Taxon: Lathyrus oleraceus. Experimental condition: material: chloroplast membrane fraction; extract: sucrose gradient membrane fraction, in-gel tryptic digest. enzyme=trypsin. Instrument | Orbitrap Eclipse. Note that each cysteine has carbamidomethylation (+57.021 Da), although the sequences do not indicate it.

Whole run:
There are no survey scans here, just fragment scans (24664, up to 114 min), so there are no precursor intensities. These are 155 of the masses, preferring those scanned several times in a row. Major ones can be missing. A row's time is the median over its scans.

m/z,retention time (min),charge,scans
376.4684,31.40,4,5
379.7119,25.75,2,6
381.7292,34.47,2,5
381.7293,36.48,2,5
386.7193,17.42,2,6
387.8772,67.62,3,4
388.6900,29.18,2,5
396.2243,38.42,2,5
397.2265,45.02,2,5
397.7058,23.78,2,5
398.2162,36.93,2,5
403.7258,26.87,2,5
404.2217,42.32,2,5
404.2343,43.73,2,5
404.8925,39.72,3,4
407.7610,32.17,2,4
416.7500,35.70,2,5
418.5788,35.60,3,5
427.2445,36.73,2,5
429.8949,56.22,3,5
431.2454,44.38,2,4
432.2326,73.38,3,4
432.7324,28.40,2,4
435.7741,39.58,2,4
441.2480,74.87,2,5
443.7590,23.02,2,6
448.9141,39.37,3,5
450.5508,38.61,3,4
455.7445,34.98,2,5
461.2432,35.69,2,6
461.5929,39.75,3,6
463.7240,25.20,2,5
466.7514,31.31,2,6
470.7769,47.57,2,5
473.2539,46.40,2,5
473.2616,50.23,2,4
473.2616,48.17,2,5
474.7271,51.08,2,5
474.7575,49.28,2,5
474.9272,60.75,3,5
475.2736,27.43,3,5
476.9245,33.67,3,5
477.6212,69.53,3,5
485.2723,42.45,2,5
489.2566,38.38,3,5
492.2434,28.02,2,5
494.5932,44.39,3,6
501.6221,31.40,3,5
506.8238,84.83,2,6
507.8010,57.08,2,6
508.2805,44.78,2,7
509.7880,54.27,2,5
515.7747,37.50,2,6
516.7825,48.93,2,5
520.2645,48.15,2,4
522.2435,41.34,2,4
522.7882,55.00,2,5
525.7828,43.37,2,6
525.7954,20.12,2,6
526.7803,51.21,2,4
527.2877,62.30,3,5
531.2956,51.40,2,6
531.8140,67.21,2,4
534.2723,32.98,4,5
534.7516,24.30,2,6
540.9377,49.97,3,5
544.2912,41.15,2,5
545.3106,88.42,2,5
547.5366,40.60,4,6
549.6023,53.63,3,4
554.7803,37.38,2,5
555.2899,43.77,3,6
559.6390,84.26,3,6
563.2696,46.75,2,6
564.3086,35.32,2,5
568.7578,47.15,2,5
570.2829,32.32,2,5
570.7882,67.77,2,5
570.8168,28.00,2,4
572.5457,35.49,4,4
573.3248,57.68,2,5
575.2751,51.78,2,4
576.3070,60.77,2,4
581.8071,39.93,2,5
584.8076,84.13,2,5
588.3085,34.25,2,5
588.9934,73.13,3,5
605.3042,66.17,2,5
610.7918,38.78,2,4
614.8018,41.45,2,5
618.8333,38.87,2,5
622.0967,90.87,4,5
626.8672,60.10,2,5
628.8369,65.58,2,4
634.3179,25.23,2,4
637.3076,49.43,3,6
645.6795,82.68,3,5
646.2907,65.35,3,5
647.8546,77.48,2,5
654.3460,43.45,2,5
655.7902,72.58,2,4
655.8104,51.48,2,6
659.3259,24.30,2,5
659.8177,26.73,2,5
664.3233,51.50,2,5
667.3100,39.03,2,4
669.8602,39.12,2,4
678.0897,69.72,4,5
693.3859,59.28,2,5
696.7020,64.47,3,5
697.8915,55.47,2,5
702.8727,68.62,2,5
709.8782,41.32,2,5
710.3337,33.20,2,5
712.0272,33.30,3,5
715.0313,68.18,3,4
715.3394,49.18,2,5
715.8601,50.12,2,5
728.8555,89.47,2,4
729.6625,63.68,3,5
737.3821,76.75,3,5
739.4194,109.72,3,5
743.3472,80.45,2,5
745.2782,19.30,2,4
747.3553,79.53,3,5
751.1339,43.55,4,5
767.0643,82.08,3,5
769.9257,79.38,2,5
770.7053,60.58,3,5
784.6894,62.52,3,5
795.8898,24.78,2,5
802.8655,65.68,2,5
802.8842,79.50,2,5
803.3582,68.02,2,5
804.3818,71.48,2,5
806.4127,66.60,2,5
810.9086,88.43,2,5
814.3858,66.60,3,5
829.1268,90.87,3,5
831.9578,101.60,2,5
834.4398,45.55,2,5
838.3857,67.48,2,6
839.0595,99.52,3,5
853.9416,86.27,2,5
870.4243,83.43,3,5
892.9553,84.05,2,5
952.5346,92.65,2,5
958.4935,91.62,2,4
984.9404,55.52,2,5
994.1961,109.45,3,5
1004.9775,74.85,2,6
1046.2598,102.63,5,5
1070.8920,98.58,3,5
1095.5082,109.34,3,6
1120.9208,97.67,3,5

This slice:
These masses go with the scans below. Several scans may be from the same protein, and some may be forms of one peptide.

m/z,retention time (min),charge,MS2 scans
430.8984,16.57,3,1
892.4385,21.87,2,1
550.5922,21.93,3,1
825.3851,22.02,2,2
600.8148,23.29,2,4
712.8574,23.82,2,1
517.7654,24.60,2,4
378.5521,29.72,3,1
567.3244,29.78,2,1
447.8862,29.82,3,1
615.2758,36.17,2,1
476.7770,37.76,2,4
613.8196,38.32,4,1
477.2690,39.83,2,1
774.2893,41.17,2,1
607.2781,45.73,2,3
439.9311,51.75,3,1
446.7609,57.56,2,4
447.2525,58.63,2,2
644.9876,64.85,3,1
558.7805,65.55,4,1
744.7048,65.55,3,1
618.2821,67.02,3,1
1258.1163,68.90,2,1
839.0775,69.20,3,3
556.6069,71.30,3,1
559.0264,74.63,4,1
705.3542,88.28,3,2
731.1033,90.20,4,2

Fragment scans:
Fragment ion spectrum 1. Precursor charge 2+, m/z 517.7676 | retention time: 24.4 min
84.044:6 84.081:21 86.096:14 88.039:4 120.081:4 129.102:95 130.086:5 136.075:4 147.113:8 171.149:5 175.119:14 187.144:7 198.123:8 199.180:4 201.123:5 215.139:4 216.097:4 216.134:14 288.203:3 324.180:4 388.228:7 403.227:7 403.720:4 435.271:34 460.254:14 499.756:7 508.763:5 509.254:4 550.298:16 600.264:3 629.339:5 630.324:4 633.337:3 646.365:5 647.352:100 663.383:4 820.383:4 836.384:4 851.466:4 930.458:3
Assigned peaks: 175.119 (y1 +R), 288.203 (y2 +L), 435.271 (y3 +F), 550.298 (y4 +N[+0.9840]), 647.352 (y5 +P), 324.180 (y5 2+), 388.228 (y6 2+ +K), 460.254 (y8 2+ +GS), 600.264 (b6), 630.324 (y5-NH3), 88.039 (a1), 508.763 (parent-H2O 2+), 509.254 (parent-NH3 2+), 198.123 (int(SK-H2O)), 216.134 (int(SK)), 84.081 (K-NH3 immonium), 86.096 (L/I immonium), 120.081 (F immonium)
Likeliest peptide: DGSKPN[+0.9840]FLR
How sure: near certain, 99%
From: Protein TIC 55, chloroplastic (TIC55, O49931)

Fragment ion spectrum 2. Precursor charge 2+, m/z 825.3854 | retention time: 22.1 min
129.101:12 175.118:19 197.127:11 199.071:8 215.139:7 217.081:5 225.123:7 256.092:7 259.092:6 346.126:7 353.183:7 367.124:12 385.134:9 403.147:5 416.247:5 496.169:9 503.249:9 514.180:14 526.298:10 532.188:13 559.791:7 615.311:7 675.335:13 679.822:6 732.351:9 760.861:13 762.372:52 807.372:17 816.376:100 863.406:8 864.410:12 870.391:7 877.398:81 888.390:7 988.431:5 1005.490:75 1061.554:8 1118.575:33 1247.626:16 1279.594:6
Assigned peaks: 175.118 (y1 +R), 675.335 (y6), 762.372 (y7 +S), 877.398 (y8 +D), 1005.490 (y9 +K), 503.249 (y9 2+), 1118.575 (y10 +L), 559.791 (y10 2+), 1247.626 (y11 +E), 732.351 (y13 2+ +SE), 760.861 (y14 2+ +G), 403.147 (b4), 532.188 (b5 +E), 888.390 (b8 +LKD), 615.311 (y11-H2O 2+), 679.822 (y12-H2O 2+), 256.092 (b3-H2O), 385.134 (b4-H2O), 514.180 (b5-H2O), 816.376 (parent-H2O 2+), 199.071 (int(SE-H2O)), 217.081 (int(SE)), 259.092 (int(EE)), 346.126 (int(SEE))
Likeliest peptide: EGSEELKDSGNSLER
How sure: near certain, 99%
From: DNA-binding protein PD2 (O04697)

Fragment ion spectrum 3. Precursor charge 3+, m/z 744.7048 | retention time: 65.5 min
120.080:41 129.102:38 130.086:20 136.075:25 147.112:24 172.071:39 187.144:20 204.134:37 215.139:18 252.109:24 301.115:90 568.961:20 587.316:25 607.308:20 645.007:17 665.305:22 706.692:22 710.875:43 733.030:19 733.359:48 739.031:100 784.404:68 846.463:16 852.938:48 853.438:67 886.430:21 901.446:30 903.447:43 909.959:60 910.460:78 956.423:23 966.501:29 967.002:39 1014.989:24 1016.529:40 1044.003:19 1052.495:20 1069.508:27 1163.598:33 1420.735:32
Assigned peaks: 147.112 (y1 +K), 204.134 (y2 +G), 587.316 (y6), 903.447 (y8 +CR), 1016.529 (y9 +L), 1163.598 (y10 +F), 1420.735 (y13 +SGL), 710.875 (y13 2+), 784.404 (y14 2+ +F), 852.938 (y15 2+ +H), 909.959 (y16 2+ +N), 966.501 (y17 2+ +I), 706.692 (y19 3+ +GE), 172.071 (b2 +NG), 301.115 (b3 +E), 665.305 (b6 +INH), 956.423 (b9 +FSG), 1069.508 (b10 +L), 1014.989 (b18 2+), 129.102 (y1-H2O), 130.086 (y1-NH3), 886.430 (y8-NH3), 901.446 (y16-NH3 2+), 739.031 (parent-NH3 3+), 252.109 (int(NH)), 120.080 (F immonium), 853.438 (y15 2+ isotope), 910.460 (y16 2+ isotope), 967.002 (y17 2+ isotope)
Likeliest peptide: NGEINHFSGLFLCRPTGQGK
How sure: near certain, 99%
From: Protein TIC 55, chloroplastic (TIC55, O49931)

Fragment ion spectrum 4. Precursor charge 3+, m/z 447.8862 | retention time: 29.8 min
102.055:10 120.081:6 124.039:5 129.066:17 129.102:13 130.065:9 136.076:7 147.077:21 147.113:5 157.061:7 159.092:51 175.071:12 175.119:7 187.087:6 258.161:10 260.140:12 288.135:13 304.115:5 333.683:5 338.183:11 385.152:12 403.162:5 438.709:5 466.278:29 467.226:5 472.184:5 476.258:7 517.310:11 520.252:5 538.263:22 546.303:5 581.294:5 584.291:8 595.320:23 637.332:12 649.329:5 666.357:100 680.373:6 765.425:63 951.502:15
Assigned peaks: 147.113 (y1 +K), 466.278 (y3 +YR), 595.320 (y4 +E), 666.357 (y5 +A), 333.683 (y5 2+), 765.425 (y6 +V), 951.502 (y7 +W), 476.258 (y7 2+), 584.291 (y9 2+ +DT), 175.071 (b2 +SS), 129.102 (y1-H2O), 649.329 (y5-NH3), 157.061 (b2-H2O), 147.077 (a2), 260.140 (int(TW-CO)), 288.135 (int(TW)), 304.115 (int(SDT)), 385.152 (int(DTW-H2O)), 403.162 (int(DTW)), 520.252 (int(AEYR)), 102.055 (E immonium), 136.076 (Y immonium), 159.092 (W immonium)
Likeliest peptide: SSDTWVAEYRK
How sure: near certain, 99%
From: Protein TIC 55, chloroplastic (TIC55, O49931)

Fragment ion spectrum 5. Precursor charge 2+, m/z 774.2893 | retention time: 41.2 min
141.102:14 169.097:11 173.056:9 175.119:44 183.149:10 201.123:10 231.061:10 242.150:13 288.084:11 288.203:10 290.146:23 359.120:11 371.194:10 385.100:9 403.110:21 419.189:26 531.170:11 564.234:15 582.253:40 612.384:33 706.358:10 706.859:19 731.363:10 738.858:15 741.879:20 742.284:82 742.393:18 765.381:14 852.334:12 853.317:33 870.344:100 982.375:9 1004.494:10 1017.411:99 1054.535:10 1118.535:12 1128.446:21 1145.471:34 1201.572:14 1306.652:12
Assigned peaks: 175.119 (y1 +R), 290.146 (y2 +D), 419.189 (y3 +E), 582.253 (y4 +Y), 742.284 (y5 +C), 870.344 (y6 +Q), 1017.411 (y7 +F), 1145.471 (y8 +Q), 173.056 (b2 +DG), 288.084 (b3 +N[+0.9840]), 403.110 (b4 +D), 531.170 (b5 +Q), 852.334 (y6-H2O), 853.317 (y6-NH3), 1128.446 (y8-NH3), 385.100 (b4-H2O), 231.061 (int(N[+0.9840]D)), 359.120 (int(N[+0.9840]DQ))
Likeliest peptide: DGN[+0.9840]DQFQCYEDR
How sure: near certain, 99%
From: Protein TIC 55, chloroplastic (TIC55, O49931)

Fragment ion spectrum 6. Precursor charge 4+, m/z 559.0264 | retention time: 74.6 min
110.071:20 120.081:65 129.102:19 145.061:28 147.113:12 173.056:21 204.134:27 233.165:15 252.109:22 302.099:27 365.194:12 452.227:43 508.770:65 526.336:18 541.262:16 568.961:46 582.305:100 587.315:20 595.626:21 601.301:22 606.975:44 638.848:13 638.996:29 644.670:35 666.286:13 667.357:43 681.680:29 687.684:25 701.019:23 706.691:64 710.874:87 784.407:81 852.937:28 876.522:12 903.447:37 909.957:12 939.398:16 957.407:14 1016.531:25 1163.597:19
Compared with scan 3, this peptide measures about 0.98 Da heavier. The peaks in common include that scan's y8, y9, y10, y13 2+, y14 2+, y15 2+, y16 2+ and y19 3+. Shifted by that mass: that scan's b2 to 173.056, b3 to 302.099, b6 to 666.286, b9 to 957.407.
Assigned peaks: 147.113 (y1 +K), 204.134 (y2 +G), 587.315 (y6), 903.447 (y8 +CR), 452.227 (y8 2+), 1016.531 (y9 +L), 508.770 (y9 2+), 1163.597 (y10 +F), 582.305 (y10 2+), 638.848 (y11 2+ +L), 667.357 (y12 2+ +G), 710.874 (y13 2+ +S), 784.407 (y14 2+ +F), 852.937 (y15 2+ +H), 568.961 (y15 3+), 909.957 (y16 2+ +N), 606.975 (y16 3+), 644.670 (y17 3+ +I), 687.684 (y18 3+ +E), 706.691 (y19 3+ +G), 173.056 (b2 +N[+0.9840]G), 302.099 (b3 +E), 666.286 (b6 +INH), 957.407 (b9 +FSG), 129.102 (y1-H2O), 939.398 (b9-H2O), 145.061 (a2), 252.109 (int(NH)), 365.194 (int(INH)), 110.071 (H immonium), 120.081 (F immonium)
Likeliest peptide: N[+0.9840]GEINHFSGLFLCRPTGQGK
How sure: very likely, 95%
From: Protein TIC 55, chloroplastic (TIC55, O49931)

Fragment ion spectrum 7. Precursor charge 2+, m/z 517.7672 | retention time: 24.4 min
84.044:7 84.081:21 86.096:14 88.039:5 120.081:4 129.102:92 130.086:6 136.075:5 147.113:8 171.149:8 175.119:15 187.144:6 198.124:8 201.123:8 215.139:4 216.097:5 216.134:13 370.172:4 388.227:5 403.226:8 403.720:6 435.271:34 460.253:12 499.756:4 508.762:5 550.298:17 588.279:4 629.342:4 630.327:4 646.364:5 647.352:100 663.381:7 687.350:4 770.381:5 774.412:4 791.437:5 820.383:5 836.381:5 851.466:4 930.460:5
The same precursor as scan 1 and at about the same time. Recurring here: scan 1's y1, y3, y4, y5, y6 2+ and y8 2+.
Assigned peaks: 175.119 (y1 +R), 435.271 (y3 +FL), 550.298 (y4 +N[+0.9840]), 647.352 (y5 +P), 388.227 (y6 2+ +K), 460.253 (y8 2+ +GS), 630.327 (y5-NH3), 370.172 (b4-H2O), 88.039 (a1), 508.762 (parent-H2O 2+), 198.124 (int(SK-H2O)), 216.134 (int(SK)), 84.081 (K-NH3 immonium), 86.096 (L/I immonium), 120.081 (F immonium)
Likeliest peptide: DGSKPN[+0.9840]FLR
How sure: near certain, 99%
From: Protein TIC 55, chloroplastic (TIC55, O49931)

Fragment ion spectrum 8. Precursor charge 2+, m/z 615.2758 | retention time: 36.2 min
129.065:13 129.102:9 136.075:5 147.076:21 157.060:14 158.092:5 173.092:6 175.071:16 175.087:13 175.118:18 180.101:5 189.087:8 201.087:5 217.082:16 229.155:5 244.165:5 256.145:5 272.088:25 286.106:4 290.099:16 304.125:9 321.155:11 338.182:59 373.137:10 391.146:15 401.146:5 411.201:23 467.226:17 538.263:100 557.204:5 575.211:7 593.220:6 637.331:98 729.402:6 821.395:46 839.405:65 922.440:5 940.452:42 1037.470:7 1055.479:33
Assigned peaks: 175.118 (y1 +R), 338.182 (y2 +Y), 467.226 (y3 +E), 538.263 (y4 +A), 637.331 (y5 +V), 839.405 (y6 +W[+15.9949]), 940.452 (y7 +T), 1055.479 (y8 +D), 175.071 (b2 +SS), 290.099 (b3 +D), 391.146 (b4 +T), 593.220 (b5 +W[+15.9949]), 158.092 (y1-NH3), 321.155 (y2-NH3), 821.395 (y6-H2O), 411.201 (y6-H2O 2+), 922.440 (y7-H2O), 1037.470 (y8-H2O), 157.060 (b2-H2O), 272.088 (b3-H2O), 373.137 (b4-H2O), 575.211 (b5-H2O), 147.076 (a2), 173.092 (int(AE-CO)), 189.087 (int(DT-CO)), 201.087 (int(AE)), 217.082 (int(DT)), 136.075 (Y immonium)
Likeliest peptide: SSDTW[+15.9949]VAEYR
How sure: very likely, 90%
From: Protein TIC 55, chloroplastic (TIC55, O49931)

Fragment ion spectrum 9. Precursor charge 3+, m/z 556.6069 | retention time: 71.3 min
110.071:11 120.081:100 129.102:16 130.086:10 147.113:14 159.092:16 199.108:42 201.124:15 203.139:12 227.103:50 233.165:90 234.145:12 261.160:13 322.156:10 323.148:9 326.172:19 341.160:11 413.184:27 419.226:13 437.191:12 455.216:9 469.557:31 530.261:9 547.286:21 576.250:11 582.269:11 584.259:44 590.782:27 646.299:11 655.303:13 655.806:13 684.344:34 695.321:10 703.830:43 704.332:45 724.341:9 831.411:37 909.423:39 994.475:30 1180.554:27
Assigned peaks: 147.113 (y1 +K), 234.145 (y2 +S), 419.226 (y4 +NA), 547.286 (y5 +Q), 684.344 (y6 +H), 831.411 (y7 +F), 994.475 (y8 +Y), 1180.554 (y9 +W), 590.782 (y9 2+), 655.303 (y10 2+ +E), 703.830 (y11 2+ +P), 469.557 (y11 3+), 261.160 (b2 +LF), 129.102 (y1-H2O), 130.086 (y1-NH3), 530.261 (y5-NH3), 582.269 (y9-NH3 2+), 646.299 (y10-H2O 2+), 695.321 (y11-NH3 2+), 233.165 (a2), 199.108 (int(PE-CO)), 227.103 (int(PE)), 413.184 (int(PEW)), 576.250 (int(PEWY)), 110.071 (H immonium), 120.081 (F immonium), 159.092 (W immonium), 655.806 (y10 2+ isotope), 704.332 (y11 2+ isotope)
Likeliest peptide: LFPEWYFHQNASK via the M+1 peak
How sure: near certain, 99%
From: Protein TIC 55, chloroplastic (TIC55, O49931)

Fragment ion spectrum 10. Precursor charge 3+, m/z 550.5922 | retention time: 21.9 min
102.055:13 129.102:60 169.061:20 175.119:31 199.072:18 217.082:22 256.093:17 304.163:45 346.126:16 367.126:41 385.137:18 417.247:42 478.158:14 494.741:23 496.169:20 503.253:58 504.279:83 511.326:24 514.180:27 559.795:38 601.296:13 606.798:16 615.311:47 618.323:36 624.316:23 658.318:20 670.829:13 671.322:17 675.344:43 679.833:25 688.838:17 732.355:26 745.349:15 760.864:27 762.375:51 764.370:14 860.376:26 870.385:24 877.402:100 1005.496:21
The same neutral mass as scan 2, in a different charge state and at about the same time. Recurring here: that scan's y6, y7, y8, y9, y9 2+, y10 2+, y13 2+ and y14 2+.
Assigned peaks: 175.119 (y1 +R), 304.163 (y2 +E), 417.247 (y3 +L), 504.279 (y4 +S), 618.323 (y5 +N), 675.344 (y6 +G), 762.375 (y7 +S), 877.402 (y8 +D), 1005.496 (y9 +K), 503.253 (y9 2+), 559.795 (y10 2+ +L), 624.316 (y11 2+ +E), 688.838 (y12 2+ +E), 732.355 (y13 2+ +S), 760.864 (y14 2+ +G), 601.296 (y5-NH3), 658.318 (y6-NH3), 745.349 (y7-NH3), 860.376 (y8-NH3), 494.741 (y9-NH3 2+), 615.311 (y11-H2O 2+), 679.833 (y12-H2O 2+), 169.061 (b2-H2O), 256.093 (b3-H2O), 385.137 (b4-H2O), 514.180 (b5-H2O), 870.385 (b8-H2O), 102.055 (a1), 199.072 (int(SE-H2O)), 217.082 (int(SE)), 346.126 (int(SEE))
Likeliest peptide: EGSEELKDSGNSLER
How sure: near certain, 99%
From: DNA-binding protein PD2 (O04697)

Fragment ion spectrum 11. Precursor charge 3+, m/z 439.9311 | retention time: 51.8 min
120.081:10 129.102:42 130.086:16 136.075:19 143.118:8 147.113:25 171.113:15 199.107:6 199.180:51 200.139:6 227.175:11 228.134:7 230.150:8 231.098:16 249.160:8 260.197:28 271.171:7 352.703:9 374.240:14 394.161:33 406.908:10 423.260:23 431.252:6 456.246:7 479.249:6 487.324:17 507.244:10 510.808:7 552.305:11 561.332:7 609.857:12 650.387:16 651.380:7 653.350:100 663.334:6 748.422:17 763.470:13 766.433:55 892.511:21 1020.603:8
Assigned peaks: 147.113 (y1 +K), 260.197 (y2 +L), 374.240 (y3 +N), 487.324 (y4 +L), 650.387 (y5 +Y), 763.470 (y6 +L), 892.511 (y7 +E), 1020.603 (y8 +K), 510.808 (y8 2+), 561.332 (y9 2+ +T), 609.857 (y10 2+ +P), 406.908 (y10 3+), 129.102 (y1-H2O), 130.086 (y1-NH3), 456.246 (int(PTKE)), 136.075 (Y immonium)
Likeliest peptide: VPTKELYLNLK
How sure: near certain, 99%
From: Protein TIC 55, chloroplastic (TIC55, O49931)

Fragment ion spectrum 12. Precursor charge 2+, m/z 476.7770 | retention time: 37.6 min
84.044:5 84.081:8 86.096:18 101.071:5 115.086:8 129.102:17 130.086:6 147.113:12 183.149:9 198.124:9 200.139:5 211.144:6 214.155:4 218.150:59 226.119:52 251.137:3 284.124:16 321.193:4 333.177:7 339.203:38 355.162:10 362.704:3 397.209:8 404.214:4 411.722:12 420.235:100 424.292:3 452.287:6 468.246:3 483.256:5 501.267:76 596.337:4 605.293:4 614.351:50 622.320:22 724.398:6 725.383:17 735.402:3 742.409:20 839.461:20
Assigned peaks: 147.113 (y1 +K), 218.150 (y2 +A), 333.177 (y3 +D), 404.214 (y4 +A), 501.267 (y5 +P), 251.137 (y5 2+), 614.351 (y6 +L), 742.409 (y7 +Q), 839.461 (y8 +P), 420.235 (y8 2+), 211.144 (b2 +IP), 339.203 (b3 +Q), 452.287 (b4 +L), 735.402 (b7 +PAD), 129.102 (y1-H2O), 130.086 (y1-NH3), 200.139 (y2-H2O), 483.256 (y5-H2O), 596.337 (y6-H2O), 724.398 (y7-H2O), 725.383 (y7-NH3), 362.704 (y7-H2O 2+), 411.722 (y8-NH3 2+), 321.193 (b3-H2O), 183.149 (a2), 424.292 (a4), 198.124 (int(PQ-CO)), 226.119 (int(PQ)), 284.124 (int(PAD)), 355.162 (int(PADA)), 397.209 (int(LPAD)), 622.320 (int(PQLPAD)), 84.044 (Q-NH3 immonium), 84.081 (K-NH3 immonium), 86.096 (L/I immonium), 101.071 (Q immonium)
Likeliest peptide: IPQLPADAK
How sure: near certain, 99%
From: Protein TIC 55, chloroplastic (TIC55, O49931)

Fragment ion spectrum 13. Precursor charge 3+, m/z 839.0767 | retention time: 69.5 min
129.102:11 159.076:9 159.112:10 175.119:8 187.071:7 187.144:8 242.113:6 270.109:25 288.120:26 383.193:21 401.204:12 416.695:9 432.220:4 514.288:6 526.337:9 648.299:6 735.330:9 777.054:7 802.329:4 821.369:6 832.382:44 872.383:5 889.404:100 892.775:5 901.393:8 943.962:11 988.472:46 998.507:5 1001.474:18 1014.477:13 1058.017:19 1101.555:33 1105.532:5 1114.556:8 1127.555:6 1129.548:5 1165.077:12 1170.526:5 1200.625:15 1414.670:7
Assigned peaks: 175.119 (y1 +R), 432.220 (y3 +QE), 648.299 (y5 +SE), 735.330 (y6 +S), 832.382 (y7 +P), 416.695 (y7 2+), 889.404 (y8 +G), 988.472 (y9 +V), 1101.555 (y10 +L), 1200.625 (y11 +V), 943.962 (y17 2+), 1001.474 (y18 2+ +D), 1058.017 (y19 2+ +L), 1114.556 (y20 2+ +L), 1165.077 (y21 2+ +T), 777.054 (y21 3+), 187.071 (b2 +DA), 288.120 (b3 +T), 401.204 (b4 +L), 514.288 (b5 +L), 1414.670 (b13), 872.383 (y8-NH3), 270.109 (b3-H2O), 383.193 (b4-H2O), 159.076 (a2), 242.113 (int(GPS))
Likeliest peptide: DATLLDGEEDQKVLVGPSSEQER
How sure: near certain, 99%
From: Protein TIC 55, chloroplastic (TIC55, O49931)

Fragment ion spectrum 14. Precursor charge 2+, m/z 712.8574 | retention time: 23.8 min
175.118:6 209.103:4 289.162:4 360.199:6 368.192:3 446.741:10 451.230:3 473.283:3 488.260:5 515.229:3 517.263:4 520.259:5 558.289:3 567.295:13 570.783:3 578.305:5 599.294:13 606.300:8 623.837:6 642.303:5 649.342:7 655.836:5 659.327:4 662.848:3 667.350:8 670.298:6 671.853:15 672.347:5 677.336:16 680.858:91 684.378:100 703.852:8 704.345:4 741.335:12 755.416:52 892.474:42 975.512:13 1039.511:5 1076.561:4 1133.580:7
Assigned peaks: 175.118 (y1 +R), 289.162 (y2 +N), 360.199 (y3 +A), 473.283 (y4 +L), 684.378 (y6 +PN), 755.416 (y7 +A), 892.474 (y8 +H), 446.741 (y8 2+), 1039.511 (y9 +M[+15.9949]), 520.259 (y9 2+), 570.783 (y10 2+ +T), 599.294 (y11 2+ +G), 655.836 (y12 2+ +I), 670.298 (b7), 741.335 (b8 +A), 667.350 (y6-NH3), 975.512 (y9-CH4SO), 488.260 (y9-CH4SO 2+), 1076.561 (y10-CH4SO), 1133.580 (y11-CH4SO), 567.295 (y11-CH4SO 2+), 623.837 (y12-CH4SO 2+), 368.192 (b5-H2O), 515.229 (b6-H2O), 606.300 (b7-CH4SO), 677.336 (b8-CH4SO), 642.303 (a7), 680.858 (parent-CH4SO 2+), 703.852 (parent-H2O 2+), 704.345 (parent-NH3 2+), 209.103 (int(HA))
Likeliest peptide: GGIGTM[+15.9949]HAPNLANR
How sure: near certain, 99%
From: Protein TIC 55, chloroplastic (TIC55, O49931)

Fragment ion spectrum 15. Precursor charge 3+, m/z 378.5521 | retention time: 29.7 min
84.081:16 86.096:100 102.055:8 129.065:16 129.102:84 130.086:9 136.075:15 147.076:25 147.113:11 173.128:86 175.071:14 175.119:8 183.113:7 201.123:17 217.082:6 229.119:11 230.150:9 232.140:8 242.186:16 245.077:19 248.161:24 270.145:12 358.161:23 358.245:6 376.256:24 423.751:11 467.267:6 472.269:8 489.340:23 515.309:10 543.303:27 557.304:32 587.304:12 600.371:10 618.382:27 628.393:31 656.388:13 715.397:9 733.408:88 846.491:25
Assigned peaks: 147.113 (y1 +K), 248.161 (y2 +T), 376.256 (y3 +K), 489.340 (y4 +L), 618.382 (y5 +E), 733.408 (y6 +D), 846.491 (y7 +L), 423.751 (y7 2+), 467.267 (y8 2+ +S), 201.123 (b2 +IS), 129.102 (y1-H2O), 130.086 (y1-NH3), 230.150 (y2-H2O), 358.245 (y3-H2O), 600.371 (y5-H2O), 715.397 (y6-H2O), 183.113 (b2-H2O), 270.145 (b3-H2O), 173.128 (a2), 147.076 (int(SS-CO)), 175.071 (int(SS)), 217.082 (int(DE-CO)), 229.119 (int(LD)), 242.186 (int(LK)), 245.077 (int(DE)), 358.161 (int(LDE)), 84.081 (K-NH3 immonium), 86.096 (L/I immonium), 102.055 (E immonium)
Likeliest peptide: ISSLDELKTK
How sure: near certain, 99%
From: Structural constituent of ribosome (KIW84_055865, A0A9D4WYY3)

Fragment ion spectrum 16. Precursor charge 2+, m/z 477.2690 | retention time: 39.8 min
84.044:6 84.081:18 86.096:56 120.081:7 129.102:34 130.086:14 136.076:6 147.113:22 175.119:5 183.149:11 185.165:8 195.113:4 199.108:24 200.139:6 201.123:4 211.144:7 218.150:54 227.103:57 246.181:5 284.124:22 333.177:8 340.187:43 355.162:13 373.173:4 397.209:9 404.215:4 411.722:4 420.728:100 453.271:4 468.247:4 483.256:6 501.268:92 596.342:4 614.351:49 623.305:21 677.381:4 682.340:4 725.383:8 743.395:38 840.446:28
Against scan 12, this peptide measures about 0.98 Da heavier. Shared peaks include scan 12's b2, y1, y2, y3, y4, y5 and y6. Moved by the same mass, divided by the ion's charge: that scan's b3 to 340.187, b4 to 453.271, y7 to 743.395, y8 to 840.446, y8 2+ to 420.728.
Assigned peaks: 147.113 (y1 +K), 218.150 (y2 +A), 333.177 (y3 +D), 404.215 (y4 +A), 501.268 (y5 +P), 614.351 (y6 +L), 743.395 (y7 +Q[+0.9840]), 840.446 (y8 +P), 420.728 (y8 2+), 211.144 (b2 +IP), 340.187 (b3 +Q[+0.9840]), 453.271 (b4 +L), 129.102 (y1-H2O), 130.086 (y1-NH3), 200.139 (y2-H2O), 201.123 (y2-NH3), 483.256 (y5-H2O), 596.342 (y6-H2O), 725.383 (y7-H2O), 411.722 (y8-H2O 2+), 183.149 (a2), 199.108 (int(PQ[+0.9840]-CO)), 227.103 (int(PQ[+0.9840])), 284.124 (int(PAD)), 355.162 (int(PADA)), 397.209 (int(LPAD)), 623.305 (int(PQ[+0.9840]LPAD)), 84.081 (K-NH3 immonium), 86.096 (L/I immonium)
Likeliest peptide: IPQ[+0.9840]LPADAK
How sure: near certain, 99%
From: Protein TIC 55, chloroplastic (TIC55, O49931)

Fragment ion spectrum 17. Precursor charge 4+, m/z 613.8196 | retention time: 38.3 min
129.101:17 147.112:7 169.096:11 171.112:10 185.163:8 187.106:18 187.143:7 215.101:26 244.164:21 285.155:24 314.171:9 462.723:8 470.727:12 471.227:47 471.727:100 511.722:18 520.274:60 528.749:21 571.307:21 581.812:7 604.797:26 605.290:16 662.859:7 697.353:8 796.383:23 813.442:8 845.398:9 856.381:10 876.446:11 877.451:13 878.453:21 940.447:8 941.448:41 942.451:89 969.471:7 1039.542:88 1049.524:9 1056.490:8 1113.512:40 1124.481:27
Assigned peaks: 147.112 (y1 +K), 244.164 (y2 +P), 187.106 (y3 2+ +E), 571.307 (y5 +PT), 813.442 (y7 +NK), 1039.542 (y9 +PE), 520.274 (y9 2+), 662.859 (y12 2+ +ATI), 215.101 (b2 +VD), 314.171 (b3 +V), 129.101 (y1-H2O)
Likeliest peptide: VDVINKESNEATIPENKPTEPK
How sure: very likely, 90%
From: DNA-binding protein PD2 (O04697)

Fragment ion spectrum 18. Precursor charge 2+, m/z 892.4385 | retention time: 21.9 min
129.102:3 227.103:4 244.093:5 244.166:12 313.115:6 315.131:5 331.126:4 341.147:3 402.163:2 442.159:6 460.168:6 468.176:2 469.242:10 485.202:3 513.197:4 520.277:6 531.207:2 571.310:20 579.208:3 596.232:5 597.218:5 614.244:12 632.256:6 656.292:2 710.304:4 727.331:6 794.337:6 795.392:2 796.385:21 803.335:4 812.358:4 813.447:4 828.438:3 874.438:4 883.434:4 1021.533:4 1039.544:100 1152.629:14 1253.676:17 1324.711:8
Relative to scan 17, the neutral mass is about 668.39 Da lighter. Recurring here: that scan's y2, y5, y7, y9 and y9 2+.
Assigned peaks: 244.166 (y2 +PK), 571.310 (y5 +PTE), 813.447 (y7 +NK), 1039.544 (y9 +PE), 520.277 (y9 2+), 1152.629 (y10 +I), 1253.676 (y11 +T), 1324.711 (y12 +A), 331.126 (b3 +ESN), 460.168 (b4 +E), 531.207 (b5 +A), 632.256 (b6 +T), 129.102 (y1-H2O), 1021.533 (y9-H2O), 313.115 (b3-H2O), 442.159 (b4-H2O), 513.197 (b5-H2O), 614.244 (b6-H2O), 727.331 (b7-H2O), 883.434 (parent-H2O 2+), 227.103 (int(PE)), 244.093 (int(NE)), 315.131 (int(NEA)), 341.147 (int(PEN)), 402.163 (int(SNEA)), 469.242 (int(PENK))
Likeliest peptide: ESNEATIPENKPTEPK
How sure: near certain, 99%
From: DNA-binding protein PD2 (O04697)

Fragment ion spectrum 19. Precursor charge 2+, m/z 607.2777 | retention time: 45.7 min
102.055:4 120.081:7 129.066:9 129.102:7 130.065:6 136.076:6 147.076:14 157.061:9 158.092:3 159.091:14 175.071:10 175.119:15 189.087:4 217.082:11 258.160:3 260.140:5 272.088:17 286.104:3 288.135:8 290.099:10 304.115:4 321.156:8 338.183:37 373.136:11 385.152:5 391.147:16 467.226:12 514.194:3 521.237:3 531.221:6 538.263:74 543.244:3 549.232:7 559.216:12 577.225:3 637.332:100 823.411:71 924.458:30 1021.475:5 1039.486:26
Relative to scan 8, this peptide measures about 16.00 Da lighter. Shared peaks include that scan's b2, b3, b4, y1, y2, y3, y4 and y5. Moved by the same mass: scan 8's b5 to 577.225, y6 to 823.411, y7 to 924.458, y8 to 1039.486.
Assigned peaks: 175.119 (y1 +R), 338.183 (y2 +Y), 467.226 (y3 +E), 538.263 (y4 +A), 637.332 (y5 +V), 823.411 (y6 +W), 924.458 (y7 +T), 1039.486 (y8 +D), 175.071 (b2 +SS), 290.099 (b3 +D), 391.147 (b4 +T), 577.225 (b5 +W), 158.092 (y1-NH3), 321.156 (y2-NH3), 521.237 (y4-NH3), 1021.475 (y8-H2O), 157.061 (b2-H2O), 272.088 (b3-H2O), 373.136 (b4-H2O), 559.216 (b5-H2O), 147.076 (a2), 549.232 (a5), 189.087 (int(DT-CO)), 217.082 (int(DT)), 260.140 (int(TW-CO)), 286.104 (int(SDT-H2O)), 288.135 (int(TW)), 304.115 (int(SDT)), 102.055 (E immonium), 136.076 (Y immonium), 159.091 (W immonium)
Likeliest peptide: SSDTWVAEYR
How sure: near certain, 99%
From: Protein TIC 55, chloroplastic (TIC55, O49931)

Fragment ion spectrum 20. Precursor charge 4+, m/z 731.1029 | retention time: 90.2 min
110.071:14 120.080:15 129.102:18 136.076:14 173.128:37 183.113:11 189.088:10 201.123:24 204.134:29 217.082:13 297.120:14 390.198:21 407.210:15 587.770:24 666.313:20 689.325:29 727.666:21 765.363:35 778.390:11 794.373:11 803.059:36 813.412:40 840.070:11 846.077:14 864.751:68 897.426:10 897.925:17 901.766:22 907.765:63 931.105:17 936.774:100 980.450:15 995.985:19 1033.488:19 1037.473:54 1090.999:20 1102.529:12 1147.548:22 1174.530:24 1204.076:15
Assigned peaks: 204.134 (y2 +GK), 390.198 (y4 +GE), 666.313 (y6 +FE), 794.373 (y7 +Q), 980.450 (y8 +W), 1037.473 (y9 +G), 1174.530 (y10 +H), 587.770 (y10 2+), 1033.488 (y17 2+), 689.325 (y17 3+), 1090.999 (y18 2+ +D), 727.666 (y18 3+), 1147.548 (y19 2+ +I), 765.363 (y19 3+), 1204.076 (y20 2+ +L), 803.059 (y20 3+), 864.751 (y22 3+ +GQ), 907.765 (y23 3+ +E), 936.774 (y24 3+ +S), 201.123 (b2 +LS), 129.102 (y1-H2O), 183.113 (b2-H2O), 173.128 (a2), 189.088 (int(SE-CO)), 217.082 (int(SE)), 110.071 (H immonium), 120.080 (F immonium), 136.076 (Y immonium)
Likeliest peptide: LSEGQLIDGRLECLYHGWQFEGEGK
How sure: near certain, 99%
From: Protein TIC 55, chloroplastic (TIC55, O49931)

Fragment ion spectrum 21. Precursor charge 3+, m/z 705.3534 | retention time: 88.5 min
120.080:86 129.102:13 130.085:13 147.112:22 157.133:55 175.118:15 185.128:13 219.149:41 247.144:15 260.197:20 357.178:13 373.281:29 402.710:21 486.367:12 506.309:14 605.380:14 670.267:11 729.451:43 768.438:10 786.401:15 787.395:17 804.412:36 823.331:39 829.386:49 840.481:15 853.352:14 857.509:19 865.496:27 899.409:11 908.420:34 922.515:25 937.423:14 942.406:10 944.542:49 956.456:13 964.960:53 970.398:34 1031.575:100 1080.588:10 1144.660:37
Assigned peaks: 147.112 (y1 +K), 260.197 (y2 +L), 373.281 (y3 +L), 486.367 (y4 +I), 729.451 (y6 +NE), 857.509 (y7 +Q), 944.542 (y8 +S), 1031.575 (y9 +S), 1144.660 (y10 +L), 247.144 (b2 +VF), 823.331 (b7), 970.398 (b8 +F), 129.102 (y1-H2O), 130.085 (y1-NH3), 840.481 (y7-NH3), 219.149 (a2), 942.406 (a8), 357.178 (int(NEI)), 120.080 (F immonium)
Likeliest peptide: VFEQDM[+15.9949]GFLSSQNEILLK
How sure: near certain, 99%
From: Protein TIC 55, chloroplastic (TIC55, O49931)
Another precursor seems to contribute: GPLPASPSDDPSAGPYVLAFR/3 at m/z 705.36, with 175.118 (y1), 506.309 (y4), 605.380 (y5), 768.438 (y6), 865.496 (y7), 922.515 (y8), 937.423 (b10), 1080.588 (y10)

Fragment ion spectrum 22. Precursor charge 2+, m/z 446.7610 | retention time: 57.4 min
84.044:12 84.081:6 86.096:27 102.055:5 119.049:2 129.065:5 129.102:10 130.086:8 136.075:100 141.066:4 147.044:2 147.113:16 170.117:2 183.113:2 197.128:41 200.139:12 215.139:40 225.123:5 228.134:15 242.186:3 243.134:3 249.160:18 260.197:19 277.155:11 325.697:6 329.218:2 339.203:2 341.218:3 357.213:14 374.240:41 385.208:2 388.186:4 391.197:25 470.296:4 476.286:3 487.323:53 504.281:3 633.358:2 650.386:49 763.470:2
Compared with scan 11, the neutral mass is about 425.26 Da lighter. Recurring here: scan 11's y1, y2, y3, y4, y5 and y6.
Assigned peaks: 147.113 (y1 +K), 260.197 (y2 +L), 374.240 (y3 +N), 487.323 (y4 +L), 650.386 (y5 +Y), 325.697 (y5 2+), 763.470 (y6 +L), 243.134 (b2 +EL), 129.102 (y1-H2O), 130.086 (y1-NH3), 242.186 (y2-H2O), 357.213 (y3-NH3), 470.296 (y4-NH3), 633.358 (y5-NH3), 225.123 (b2-H2O), 388.186 (b3-H2O), 102.055 (a1), 215.139 (a2), 200.139 (int(LN-CO)), 228.134 (int(LN)), 249.160 (int(LY-CO)), 277.155 (int(LY)), 341.218 (int(LNL)), 391.197 (int(YLN)), 504.281 (int(LYLN)), 84.044 (E-H2O immonium), 84.081 (K-NH3 immonium), 86.096 (L/I immonium), 136.075 (Y immonium)
Likeliest peptide: ELYLNLK
How sure: near certain, 99%
From: Protein TIC 55, chloroplastic (TIC55, O49931)

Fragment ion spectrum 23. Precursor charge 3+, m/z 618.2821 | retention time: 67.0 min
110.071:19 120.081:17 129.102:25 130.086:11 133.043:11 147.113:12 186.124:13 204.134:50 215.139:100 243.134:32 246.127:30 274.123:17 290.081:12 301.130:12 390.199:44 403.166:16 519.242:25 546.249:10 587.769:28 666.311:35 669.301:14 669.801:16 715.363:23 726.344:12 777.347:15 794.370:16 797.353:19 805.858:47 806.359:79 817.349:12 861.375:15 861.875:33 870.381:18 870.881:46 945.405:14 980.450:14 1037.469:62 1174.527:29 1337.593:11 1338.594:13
Relative to scan 20, this peptide measures about 1068.56 Da lighter. The peaks in common include that scan's y2, y4, y6, y7, y8, y9, y10 and y10 2+.
Assigned peaks: 147.113 (y1 +K), 204.134 (y2 +G), 390.199 (y4 +GE), 519.242 (y5 +E), 666.311 (y6 +F), 794.370 (y7 +Q), 980.450 (y8 +W), 1037.469 (y9 +G), 1174.527 (y10 +H), 587.769 (y10 2+), 1337.593 (y11 +Y), 669.301 (y11 2+), 805.858 (y13 2+ +CL), 870.381 (y14 2+ +E), 243.134 (b2 +LE), 403.166 (b3 +C), 129.102 (y1-H2O), 130.086 (y1-NH3), 186.124 (y2-H2O), 777.347 (y7-NH3), 861.375 (y14-H2O 2+), 861.875 (y14-NH3 2+), 215.139 (a2), 246.127 (int(CL-CO)), 274.123 (int(CL)), 290.081 (int(EC)), 301.130 (int(YH)), 110.071 (H immonium), 120.081 (F immonium), 133.043 (C(cam) immonium), 669.801 (y11 2+ isotope), 806.359 (y13 2+ isotope), 1338.594 (y11 isotope)
Likeliest peptide: LECLYHGWQFEGEGK
How sure: near certain, 99%
From: Protein TIC 55, chloroplastic (TIC55, O49931)

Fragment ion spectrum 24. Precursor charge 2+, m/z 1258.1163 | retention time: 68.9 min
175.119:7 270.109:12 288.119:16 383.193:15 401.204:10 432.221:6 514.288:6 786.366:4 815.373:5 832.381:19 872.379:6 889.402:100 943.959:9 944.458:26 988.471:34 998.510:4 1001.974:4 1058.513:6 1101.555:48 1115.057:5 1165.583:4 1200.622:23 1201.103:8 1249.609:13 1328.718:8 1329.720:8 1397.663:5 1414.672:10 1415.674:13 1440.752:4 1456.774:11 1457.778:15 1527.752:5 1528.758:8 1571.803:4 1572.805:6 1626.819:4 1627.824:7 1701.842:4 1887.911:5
Same neutral mass as scan 13, in a different charge state. The peaks in common include scan 13's y1, y3, y7, y8, y9, y10, y11 and y17 2+.
Assigned peaks: 175.119 (y1 +R), 432.221 (y3 +QE), 832.381 (y7), 889.402 (y8 +G), 988.471 (y9 +V), 1101.555 (y10 +L), 1200.622 (y11 +V), 1328.718 (y12 +K), 1456.774 (y13 +Q), 1571.803 (y14 +D), 943.959 (y17 2+ +GEE), 288.119 (b3 +DAT), 401.204 (b4 +L), 514.288 (b5 +L), 815.373 (b8 +DGE), 1414.672 (b13), 1527.752 (b14 +L), 1626.819 (b15 +V), 872.379 (y8-NH3), 270.109 (b3-H2O), 383.193 (b4-H2O), 1249.609 (parent-NH3 2+), 1329.720 (y12 isotope), 1415.674 (b13 isotope), 1457.778 (y13 isotope), 1528.758 (b14 isotope), 1572.805 (y14 isotope), 1627.824 (b15 isotope)
Likeliest peptide: DATLLDGEEDQKVLVGPSSEQER
How sure: near certain, 99%
From: Protein TIC 55, chloroplastic (TIC55, O49931)

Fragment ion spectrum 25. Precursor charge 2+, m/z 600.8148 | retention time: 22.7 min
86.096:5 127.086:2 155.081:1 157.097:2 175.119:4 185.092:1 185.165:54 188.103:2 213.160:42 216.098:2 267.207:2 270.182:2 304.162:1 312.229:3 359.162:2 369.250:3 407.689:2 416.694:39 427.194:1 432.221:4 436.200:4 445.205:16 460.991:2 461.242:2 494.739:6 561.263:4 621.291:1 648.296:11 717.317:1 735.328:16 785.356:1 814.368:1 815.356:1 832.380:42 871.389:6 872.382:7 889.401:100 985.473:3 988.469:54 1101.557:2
Compared with scan 13, this peptide measures about 1314.59 Da lighter. Recurring here: that scan's y3, y5, y6, y7, y7 2+, y8, y9 and y10.
Assigned peaks: 175.119 (y1 +R), 304.162 (y2 +E), 432.221 (y3 +Q), 561.263 (y4 +E), 648.296 (y5 +S), 735.328 (y6 +S), 832.380 (y7 +P), 416.694 (y7 2+), 889.401 (y8 +G), 445.205 (y8 2+), 988.469 (y9 +V), 494.739 (y9 2+), 1101.557 (y10 +L), 213.160 (b2 +VL), 312.229 (b3 +V), 369.250 (b4 +G), 717.317 (y6-H2O), 359.162 (y6-H2O 2+), 814.368 (y7-H2O), 815.356 (y7-NH3), 407.689 (y7-H2O 2+), 871.389 (y8-H2O), 872.382 (y8-NH3), 436.200 (y8-H2O 2+), 185.165 (a2), 127.086 (int(GP-CO)), 155.081 (int(GP)), 157.097 (int(VG)), 185.092 (int(PS)), 270.182 (int(LVG)), 86.096 (L/I immonium)
Likeliest peptide: VLVGPSSEQER
How sure: near certain, 99%
From: Protein TIC 55, chloroplastic (TIC55, O49931)

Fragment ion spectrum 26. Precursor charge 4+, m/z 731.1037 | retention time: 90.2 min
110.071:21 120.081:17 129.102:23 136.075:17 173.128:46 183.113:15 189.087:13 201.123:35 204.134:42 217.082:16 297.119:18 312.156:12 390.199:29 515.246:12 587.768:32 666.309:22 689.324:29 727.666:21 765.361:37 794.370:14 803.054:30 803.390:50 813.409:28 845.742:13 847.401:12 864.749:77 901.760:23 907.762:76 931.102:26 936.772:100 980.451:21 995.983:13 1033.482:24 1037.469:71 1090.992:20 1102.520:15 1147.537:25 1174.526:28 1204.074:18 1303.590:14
The same precursor as scan 20 and at about the same time. Shared peaks include scan 20's y18 3+, y19 2+, y19 3+, y20 2+, y20 3+, y22 3+, y23 3+ and y24 3+.
Assigned peaks: 204.134 (y2 +GK), 390.199 (y4 +GE), 666.309 (y6 +FE), 794.370 (y7 +Q), 980.451 (y8 +W), 1037.469 (y9 +G), 1174.526 (y10 +H), 587.768 (y10 2+), 1033.482 (y17 2+), 689.324 (y17 3+), 1090.992 (y18 2+ +D), 727.666 (y18 3+), 1147.537 (y19 2+ +I), 765.361 (y19 3+), 1204.074 (y20 2+ +L), 803.054 (y20 3+), 845.742 (y21 3+ +Q), 864.749 (y22 3+ +G), 907.762 (y23 3+ +E), 936.772 (y24 3+ +S), 201.123 (b2 +LS), 515.246 (b5 +EGQ), 129.102 (y1-H2O), 183.113 (b2-H2O), 312.156 (b3-H2O), 173.128 (a2), 189.087 (int(SE-CO)), 217.082 (int(SE)), 110.071 (H immonium), 120.081 (F immonium), 136.075 (Y immonium), 803.390 (y20 3+ isotope)
Likeliest peptide: LSEGQLIDGRLECLYHGWQFEGEGK
How sure: near certain, 99%
From: Protein TIC 55, chloroplastic (TIC55, O49931)

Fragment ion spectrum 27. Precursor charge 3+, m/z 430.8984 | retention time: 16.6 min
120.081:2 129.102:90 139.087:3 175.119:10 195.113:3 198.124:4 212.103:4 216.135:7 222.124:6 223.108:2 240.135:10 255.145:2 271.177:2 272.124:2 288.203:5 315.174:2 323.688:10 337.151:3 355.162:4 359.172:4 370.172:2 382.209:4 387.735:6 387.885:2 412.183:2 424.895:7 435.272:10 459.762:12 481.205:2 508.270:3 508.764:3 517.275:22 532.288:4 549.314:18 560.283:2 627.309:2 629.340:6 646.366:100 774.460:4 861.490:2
Compared with scan 1, this peptide measures about 256.15 Da heavier. Shared peaks include scan 1's y1, y2 and y3.
Assigned peaks: 175.119 (y1 +R), 288.203 (y2 +L), 435.272 (y3 +F), 549.314 (y4 +N), 646.366 (y5 +P), 323.688 (y5 2+), 774.460 (y6 +K), 387.735 (y6 2+), 861.490 (y7 +S), 459.762 (y8 2+ +G), 517.275 (y9 2+ +D), 387.885 (y10 3+ +K), 271.177 (y2-NH3), 532.288 (y4-NH3), 629.340 (y5-NH3), 315.174 (y5-NH3 2+), 508.270 (y9-H2O 2+), 508.764 (y9-NH3 2+), 240.135 (b2-H2O), 355.162 (b3-H2O), 412.183 (b4-H2O), 627.309 (b6-H2O), 424.895 (parent-H2O 3+), 198.124 (int(SK-H2O)), 212.103 (int(PN)), 216.135 (int(SK)), 359.172 (int(PNF)), 120.081 (F immonium)
Likeliest peptide: EKDGSKPNFLR
How sure: near certain, 99%
From: Protein TIC 55, chloroplastic (TIC55, O49931)

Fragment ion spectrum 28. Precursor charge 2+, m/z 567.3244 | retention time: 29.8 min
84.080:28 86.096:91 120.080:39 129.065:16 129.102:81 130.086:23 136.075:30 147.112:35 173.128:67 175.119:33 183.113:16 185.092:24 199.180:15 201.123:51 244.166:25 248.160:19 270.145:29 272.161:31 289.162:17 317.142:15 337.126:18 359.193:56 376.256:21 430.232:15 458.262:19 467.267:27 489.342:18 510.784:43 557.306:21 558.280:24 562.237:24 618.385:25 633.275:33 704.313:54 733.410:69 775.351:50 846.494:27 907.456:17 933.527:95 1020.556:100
Same neutral mass as scan 15, at another charge and at about the same time. Shared peaks include scan 15's y1, y2, y3, y4, y5, y6, y7 and y8 2+.
Assigned peaks: 147.112 (y1 +K), 248.160 (y2 +T), 376.256 (y3 +K), 489.342 (y4 +L), 618.385 (y5 +E), 733.410 (y6 +D), 846.494 (y7 +L), 933.527 (y8 +S), 467.267 (y8 2+), 1020.556 (y9 +S), 510.784 (y9 2+), 201.123 (b2 +IS), 129.102 (y1-H2O), 130.086 (y1-NH3), 458.262 (y8-H2O 2+), 183.113 (b2-H2O), 270.145 (b3-H2O), 173.128 (a2), 84.080 (K-NH3 immonium), 86.096 (L/I immonium)
Likeliest peptide: ISSLDELKTK
How sure: near certain, 99%
From: Structural constituent of ribosome (KIW84_055865, A0A9D4WYY3)

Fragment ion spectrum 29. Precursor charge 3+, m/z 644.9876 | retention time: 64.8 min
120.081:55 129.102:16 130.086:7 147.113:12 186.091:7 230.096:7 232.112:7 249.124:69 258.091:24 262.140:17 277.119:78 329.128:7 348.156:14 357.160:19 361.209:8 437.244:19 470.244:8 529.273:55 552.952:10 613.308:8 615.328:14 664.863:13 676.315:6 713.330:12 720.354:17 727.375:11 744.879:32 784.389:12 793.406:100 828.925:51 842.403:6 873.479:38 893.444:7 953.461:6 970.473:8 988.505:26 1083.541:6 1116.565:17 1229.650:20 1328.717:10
Assigned peaks: 147.113 (y1 +K), 262.140 (y2 +D), 361.209 (y3 +V), 873.479 (y7), 437.244 (y7 2+), 988.505 (y8 +N[+0.9840]), 1116.565 (y9 +Q), 1229.650 (y10 +L), 615.328 (y10 2+), 1328.717 (y11 +V), 664.863 (y11 2+), 744.879 (y12 2+ +C), 793.406 (y13 2+ +P), 529.273 (y13 3+), 828.925 (y14 2+ +A), 552.952 (y14 3+), 893.444 (y15 2+ +E), 277.119 (b2 +FE), 348.156 (b3 +A), 129.102 (y1-H2O), 130.086 (y1-NH3), 249.124 (a2), 230.096 (int(PC-CO)), 258.091 (int(PC)), 329.128 (int(APC)), 357.160 (int(PCV)), 470.244 (int(PCVL)), 713.330 (int(PCVLQN[+0.9840])), 120.081 (F immonium)
Likeliest peptide: FEAPCVLQN[+0.9840]NREIVDK
How sure: near certain, 99%
From: Protein TIC 55, chloroplastic (TIC55, O49931)

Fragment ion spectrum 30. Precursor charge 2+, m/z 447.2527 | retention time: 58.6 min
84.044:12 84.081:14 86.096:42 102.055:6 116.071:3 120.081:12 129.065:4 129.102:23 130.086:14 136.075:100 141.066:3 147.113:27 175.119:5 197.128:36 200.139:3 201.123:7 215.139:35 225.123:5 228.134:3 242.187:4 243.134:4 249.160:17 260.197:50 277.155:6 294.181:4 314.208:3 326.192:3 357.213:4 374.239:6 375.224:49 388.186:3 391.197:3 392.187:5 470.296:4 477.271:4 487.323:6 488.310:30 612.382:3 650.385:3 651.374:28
Compared with scan 22, this peptide measures about 0.98 Da heavier. Recurring here: that scan's b2, y1 and y2. Shifted by that mass, divided by the ion's charge: that scan's y3 to 375.224, y4 to 488.310, y5 to 651.374, y5 2+ to 326.192.
Assigned peaks: 147.113 (y1 +K), 260.197 (y2 +L), 375.224 (y3 +N[+0.9840]), 488.310 (y4 +L), 651.374 (y5 +Y), 326.192 (y5 2+), 243.134 (b2 +EL), 129.102 (y1-H2O), 130.086 (y1-NH3), 242.187 (y2-H2O), 357.213 (y3-H2O), 470.296 (y4-H2O), 225.123 (b2-H2O), 388.186 (b3-H2O), 102.055 (a1), 215.139 (a2), 249.160 (int(LY-CO)), 277.155 (int(LY)), 84.044 (E-H2O immonium), 84.081 (K-NH3 immonium), 86.096 (L/I immonium), 136.075 (Y immonium)
Likeliest peptide: ELYLN[+0.9840]LK
How sure: near certain, 98%
From: Protein TIC 55, chloroplastic (TIC55, O49931)

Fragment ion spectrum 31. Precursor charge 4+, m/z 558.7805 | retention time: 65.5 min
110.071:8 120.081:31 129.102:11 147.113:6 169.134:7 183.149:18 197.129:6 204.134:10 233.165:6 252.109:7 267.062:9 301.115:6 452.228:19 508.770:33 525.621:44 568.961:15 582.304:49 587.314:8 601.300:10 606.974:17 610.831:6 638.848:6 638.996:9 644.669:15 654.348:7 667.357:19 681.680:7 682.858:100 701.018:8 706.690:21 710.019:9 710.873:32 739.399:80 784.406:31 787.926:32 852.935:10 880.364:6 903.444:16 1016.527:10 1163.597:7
The same neutral mass as scan 3, in a different charge state and at about the same time. Recurring here: scan 3's y6, y8, y9, y10, y13 2+, y14 2+, y15 2+ and y19 3+.
Assigned peaks: 147.113 (y1 +K), 204.134 (y2 +G), 587.314 (y6), 903.444 (y8 +CR), 452.228 (y8 2+), 1016.527 (y9 +L), 508.770 (y9 2+), 1163.597 (y10 +F), 582.304 (y10 2+), 638.848 (y11 2+ +L), 667.357 (y12 2+ +G), 710.873 (y13 2+ +S), 784.406 (y14 2+ +F), 852.935 (y15 2+ +H), 568.961 (y15 3+), 606.974 (y16 3+ +N), 644.669 (y17 3+ +I), 706.690 (y19 3+ +GE), 301.115 (b3 +NGE), 129.102 (y1-H2O), 252.109 (int(NH)), 110.071 (H immonium), 120.081 (F immonium)
Likeliest peptide: NGEINHFSGLFLCRPTGQGK
How sure: near certain, 99%
From: Protein TIC 55, chloroplastic (TIC55, O49931)

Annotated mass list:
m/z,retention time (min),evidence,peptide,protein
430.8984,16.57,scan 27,EKDGSKPNFLR,TIC55
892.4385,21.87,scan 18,ESNEATIPENKPTEPK,DNA-binding protein PD2 (O04697)
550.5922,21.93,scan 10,EGSEELKDSGNSLER,DNA-binding protein PD2 (O04697)
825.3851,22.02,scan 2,EGSEELKDSGNSLER,DNA-binding protein PD2 (O04697)
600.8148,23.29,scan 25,VLVGPSSEQER,TIC55
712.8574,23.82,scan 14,GGIGTM[+15.9949]HAPNLANR,TIC55
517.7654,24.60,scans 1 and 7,DGSKPN[+0.9840]FLR,TIC55
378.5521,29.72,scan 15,ISSLDELKTK,Structural constituent of ribosome (A0A9D4WYY3)
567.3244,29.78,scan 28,ISSLDELKTK,Structural constituent of ribosome (A0A9D4WYY3)
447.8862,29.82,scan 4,SSDTWVAEYRK,TIC55
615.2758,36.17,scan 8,SSDTW[+15.9949]VAEYR,TIC55
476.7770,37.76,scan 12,IPQLPADAK,TIC55
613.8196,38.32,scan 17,VDVINKESNEATIPENKPTEPK,DNA-binding protein PD2 (O04697)
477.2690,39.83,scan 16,IPQ[+0.9840]LPADAK,TIC55
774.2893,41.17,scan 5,DGN[+0.9840]DQFQCYEDR,TIC55
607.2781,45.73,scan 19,SSDTWVAEYR,TIC55
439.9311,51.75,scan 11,VPTKELYLNLK,TIC55
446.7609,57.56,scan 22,ELYLNLK,TIC55
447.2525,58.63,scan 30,ELYLN[+0.9840]LK,TIC55
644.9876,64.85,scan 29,FEAPCVLQN[+0.9840]NREIVDK,TIC55
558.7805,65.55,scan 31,NGEINHFSGLFLCRPTGQGK,TIC55
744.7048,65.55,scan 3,NGEINHFSGLFLCRPTGQGK,TIC55
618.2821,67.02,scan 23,LECLYHGWQFEGEGK,TIC55
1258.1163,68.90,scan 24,DATLLDGEEDQKVLVGPSSEQER,TIC55
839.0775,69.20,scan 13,DATLLDGEEDQKVLVGPSSEQER,TIC55
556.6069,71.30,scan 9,LFPEWYFHQNASK via the M+1 peak,TIC55
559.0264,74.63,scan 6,N[+0.9840]GEINHFSGLFLCRPTGQGK,TIC55
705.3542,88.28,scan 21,VFEQDM[+15.9949]GFLSSQNEILLK,TIC55
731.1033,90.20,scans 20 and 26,LSEGQLIDGRLECLYHGWQFEGEGK,TIC55

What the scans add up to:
- Scans 1, 3, 4, 5, 6, 7, 8, 9, 11, 12, 13, 14, 16, 19, 20, 21, 22, 23, 24, 25, 26, 27, 29, 30 and 31: 17 peptides of Protein TIC 55, chloroplastic (TIC55, O49931). These scans cover residues 66-88, 132-143, 151-175, 179-187, 296-342, 360-390, 393-414 and 460-473 of its 553 residues.
- Scans 2, 10, 17 and 18: 3 peptides of DNA-binding protein PD2 (O04697). These scans cover residues 375-396 and 439-453 of its 632 residues.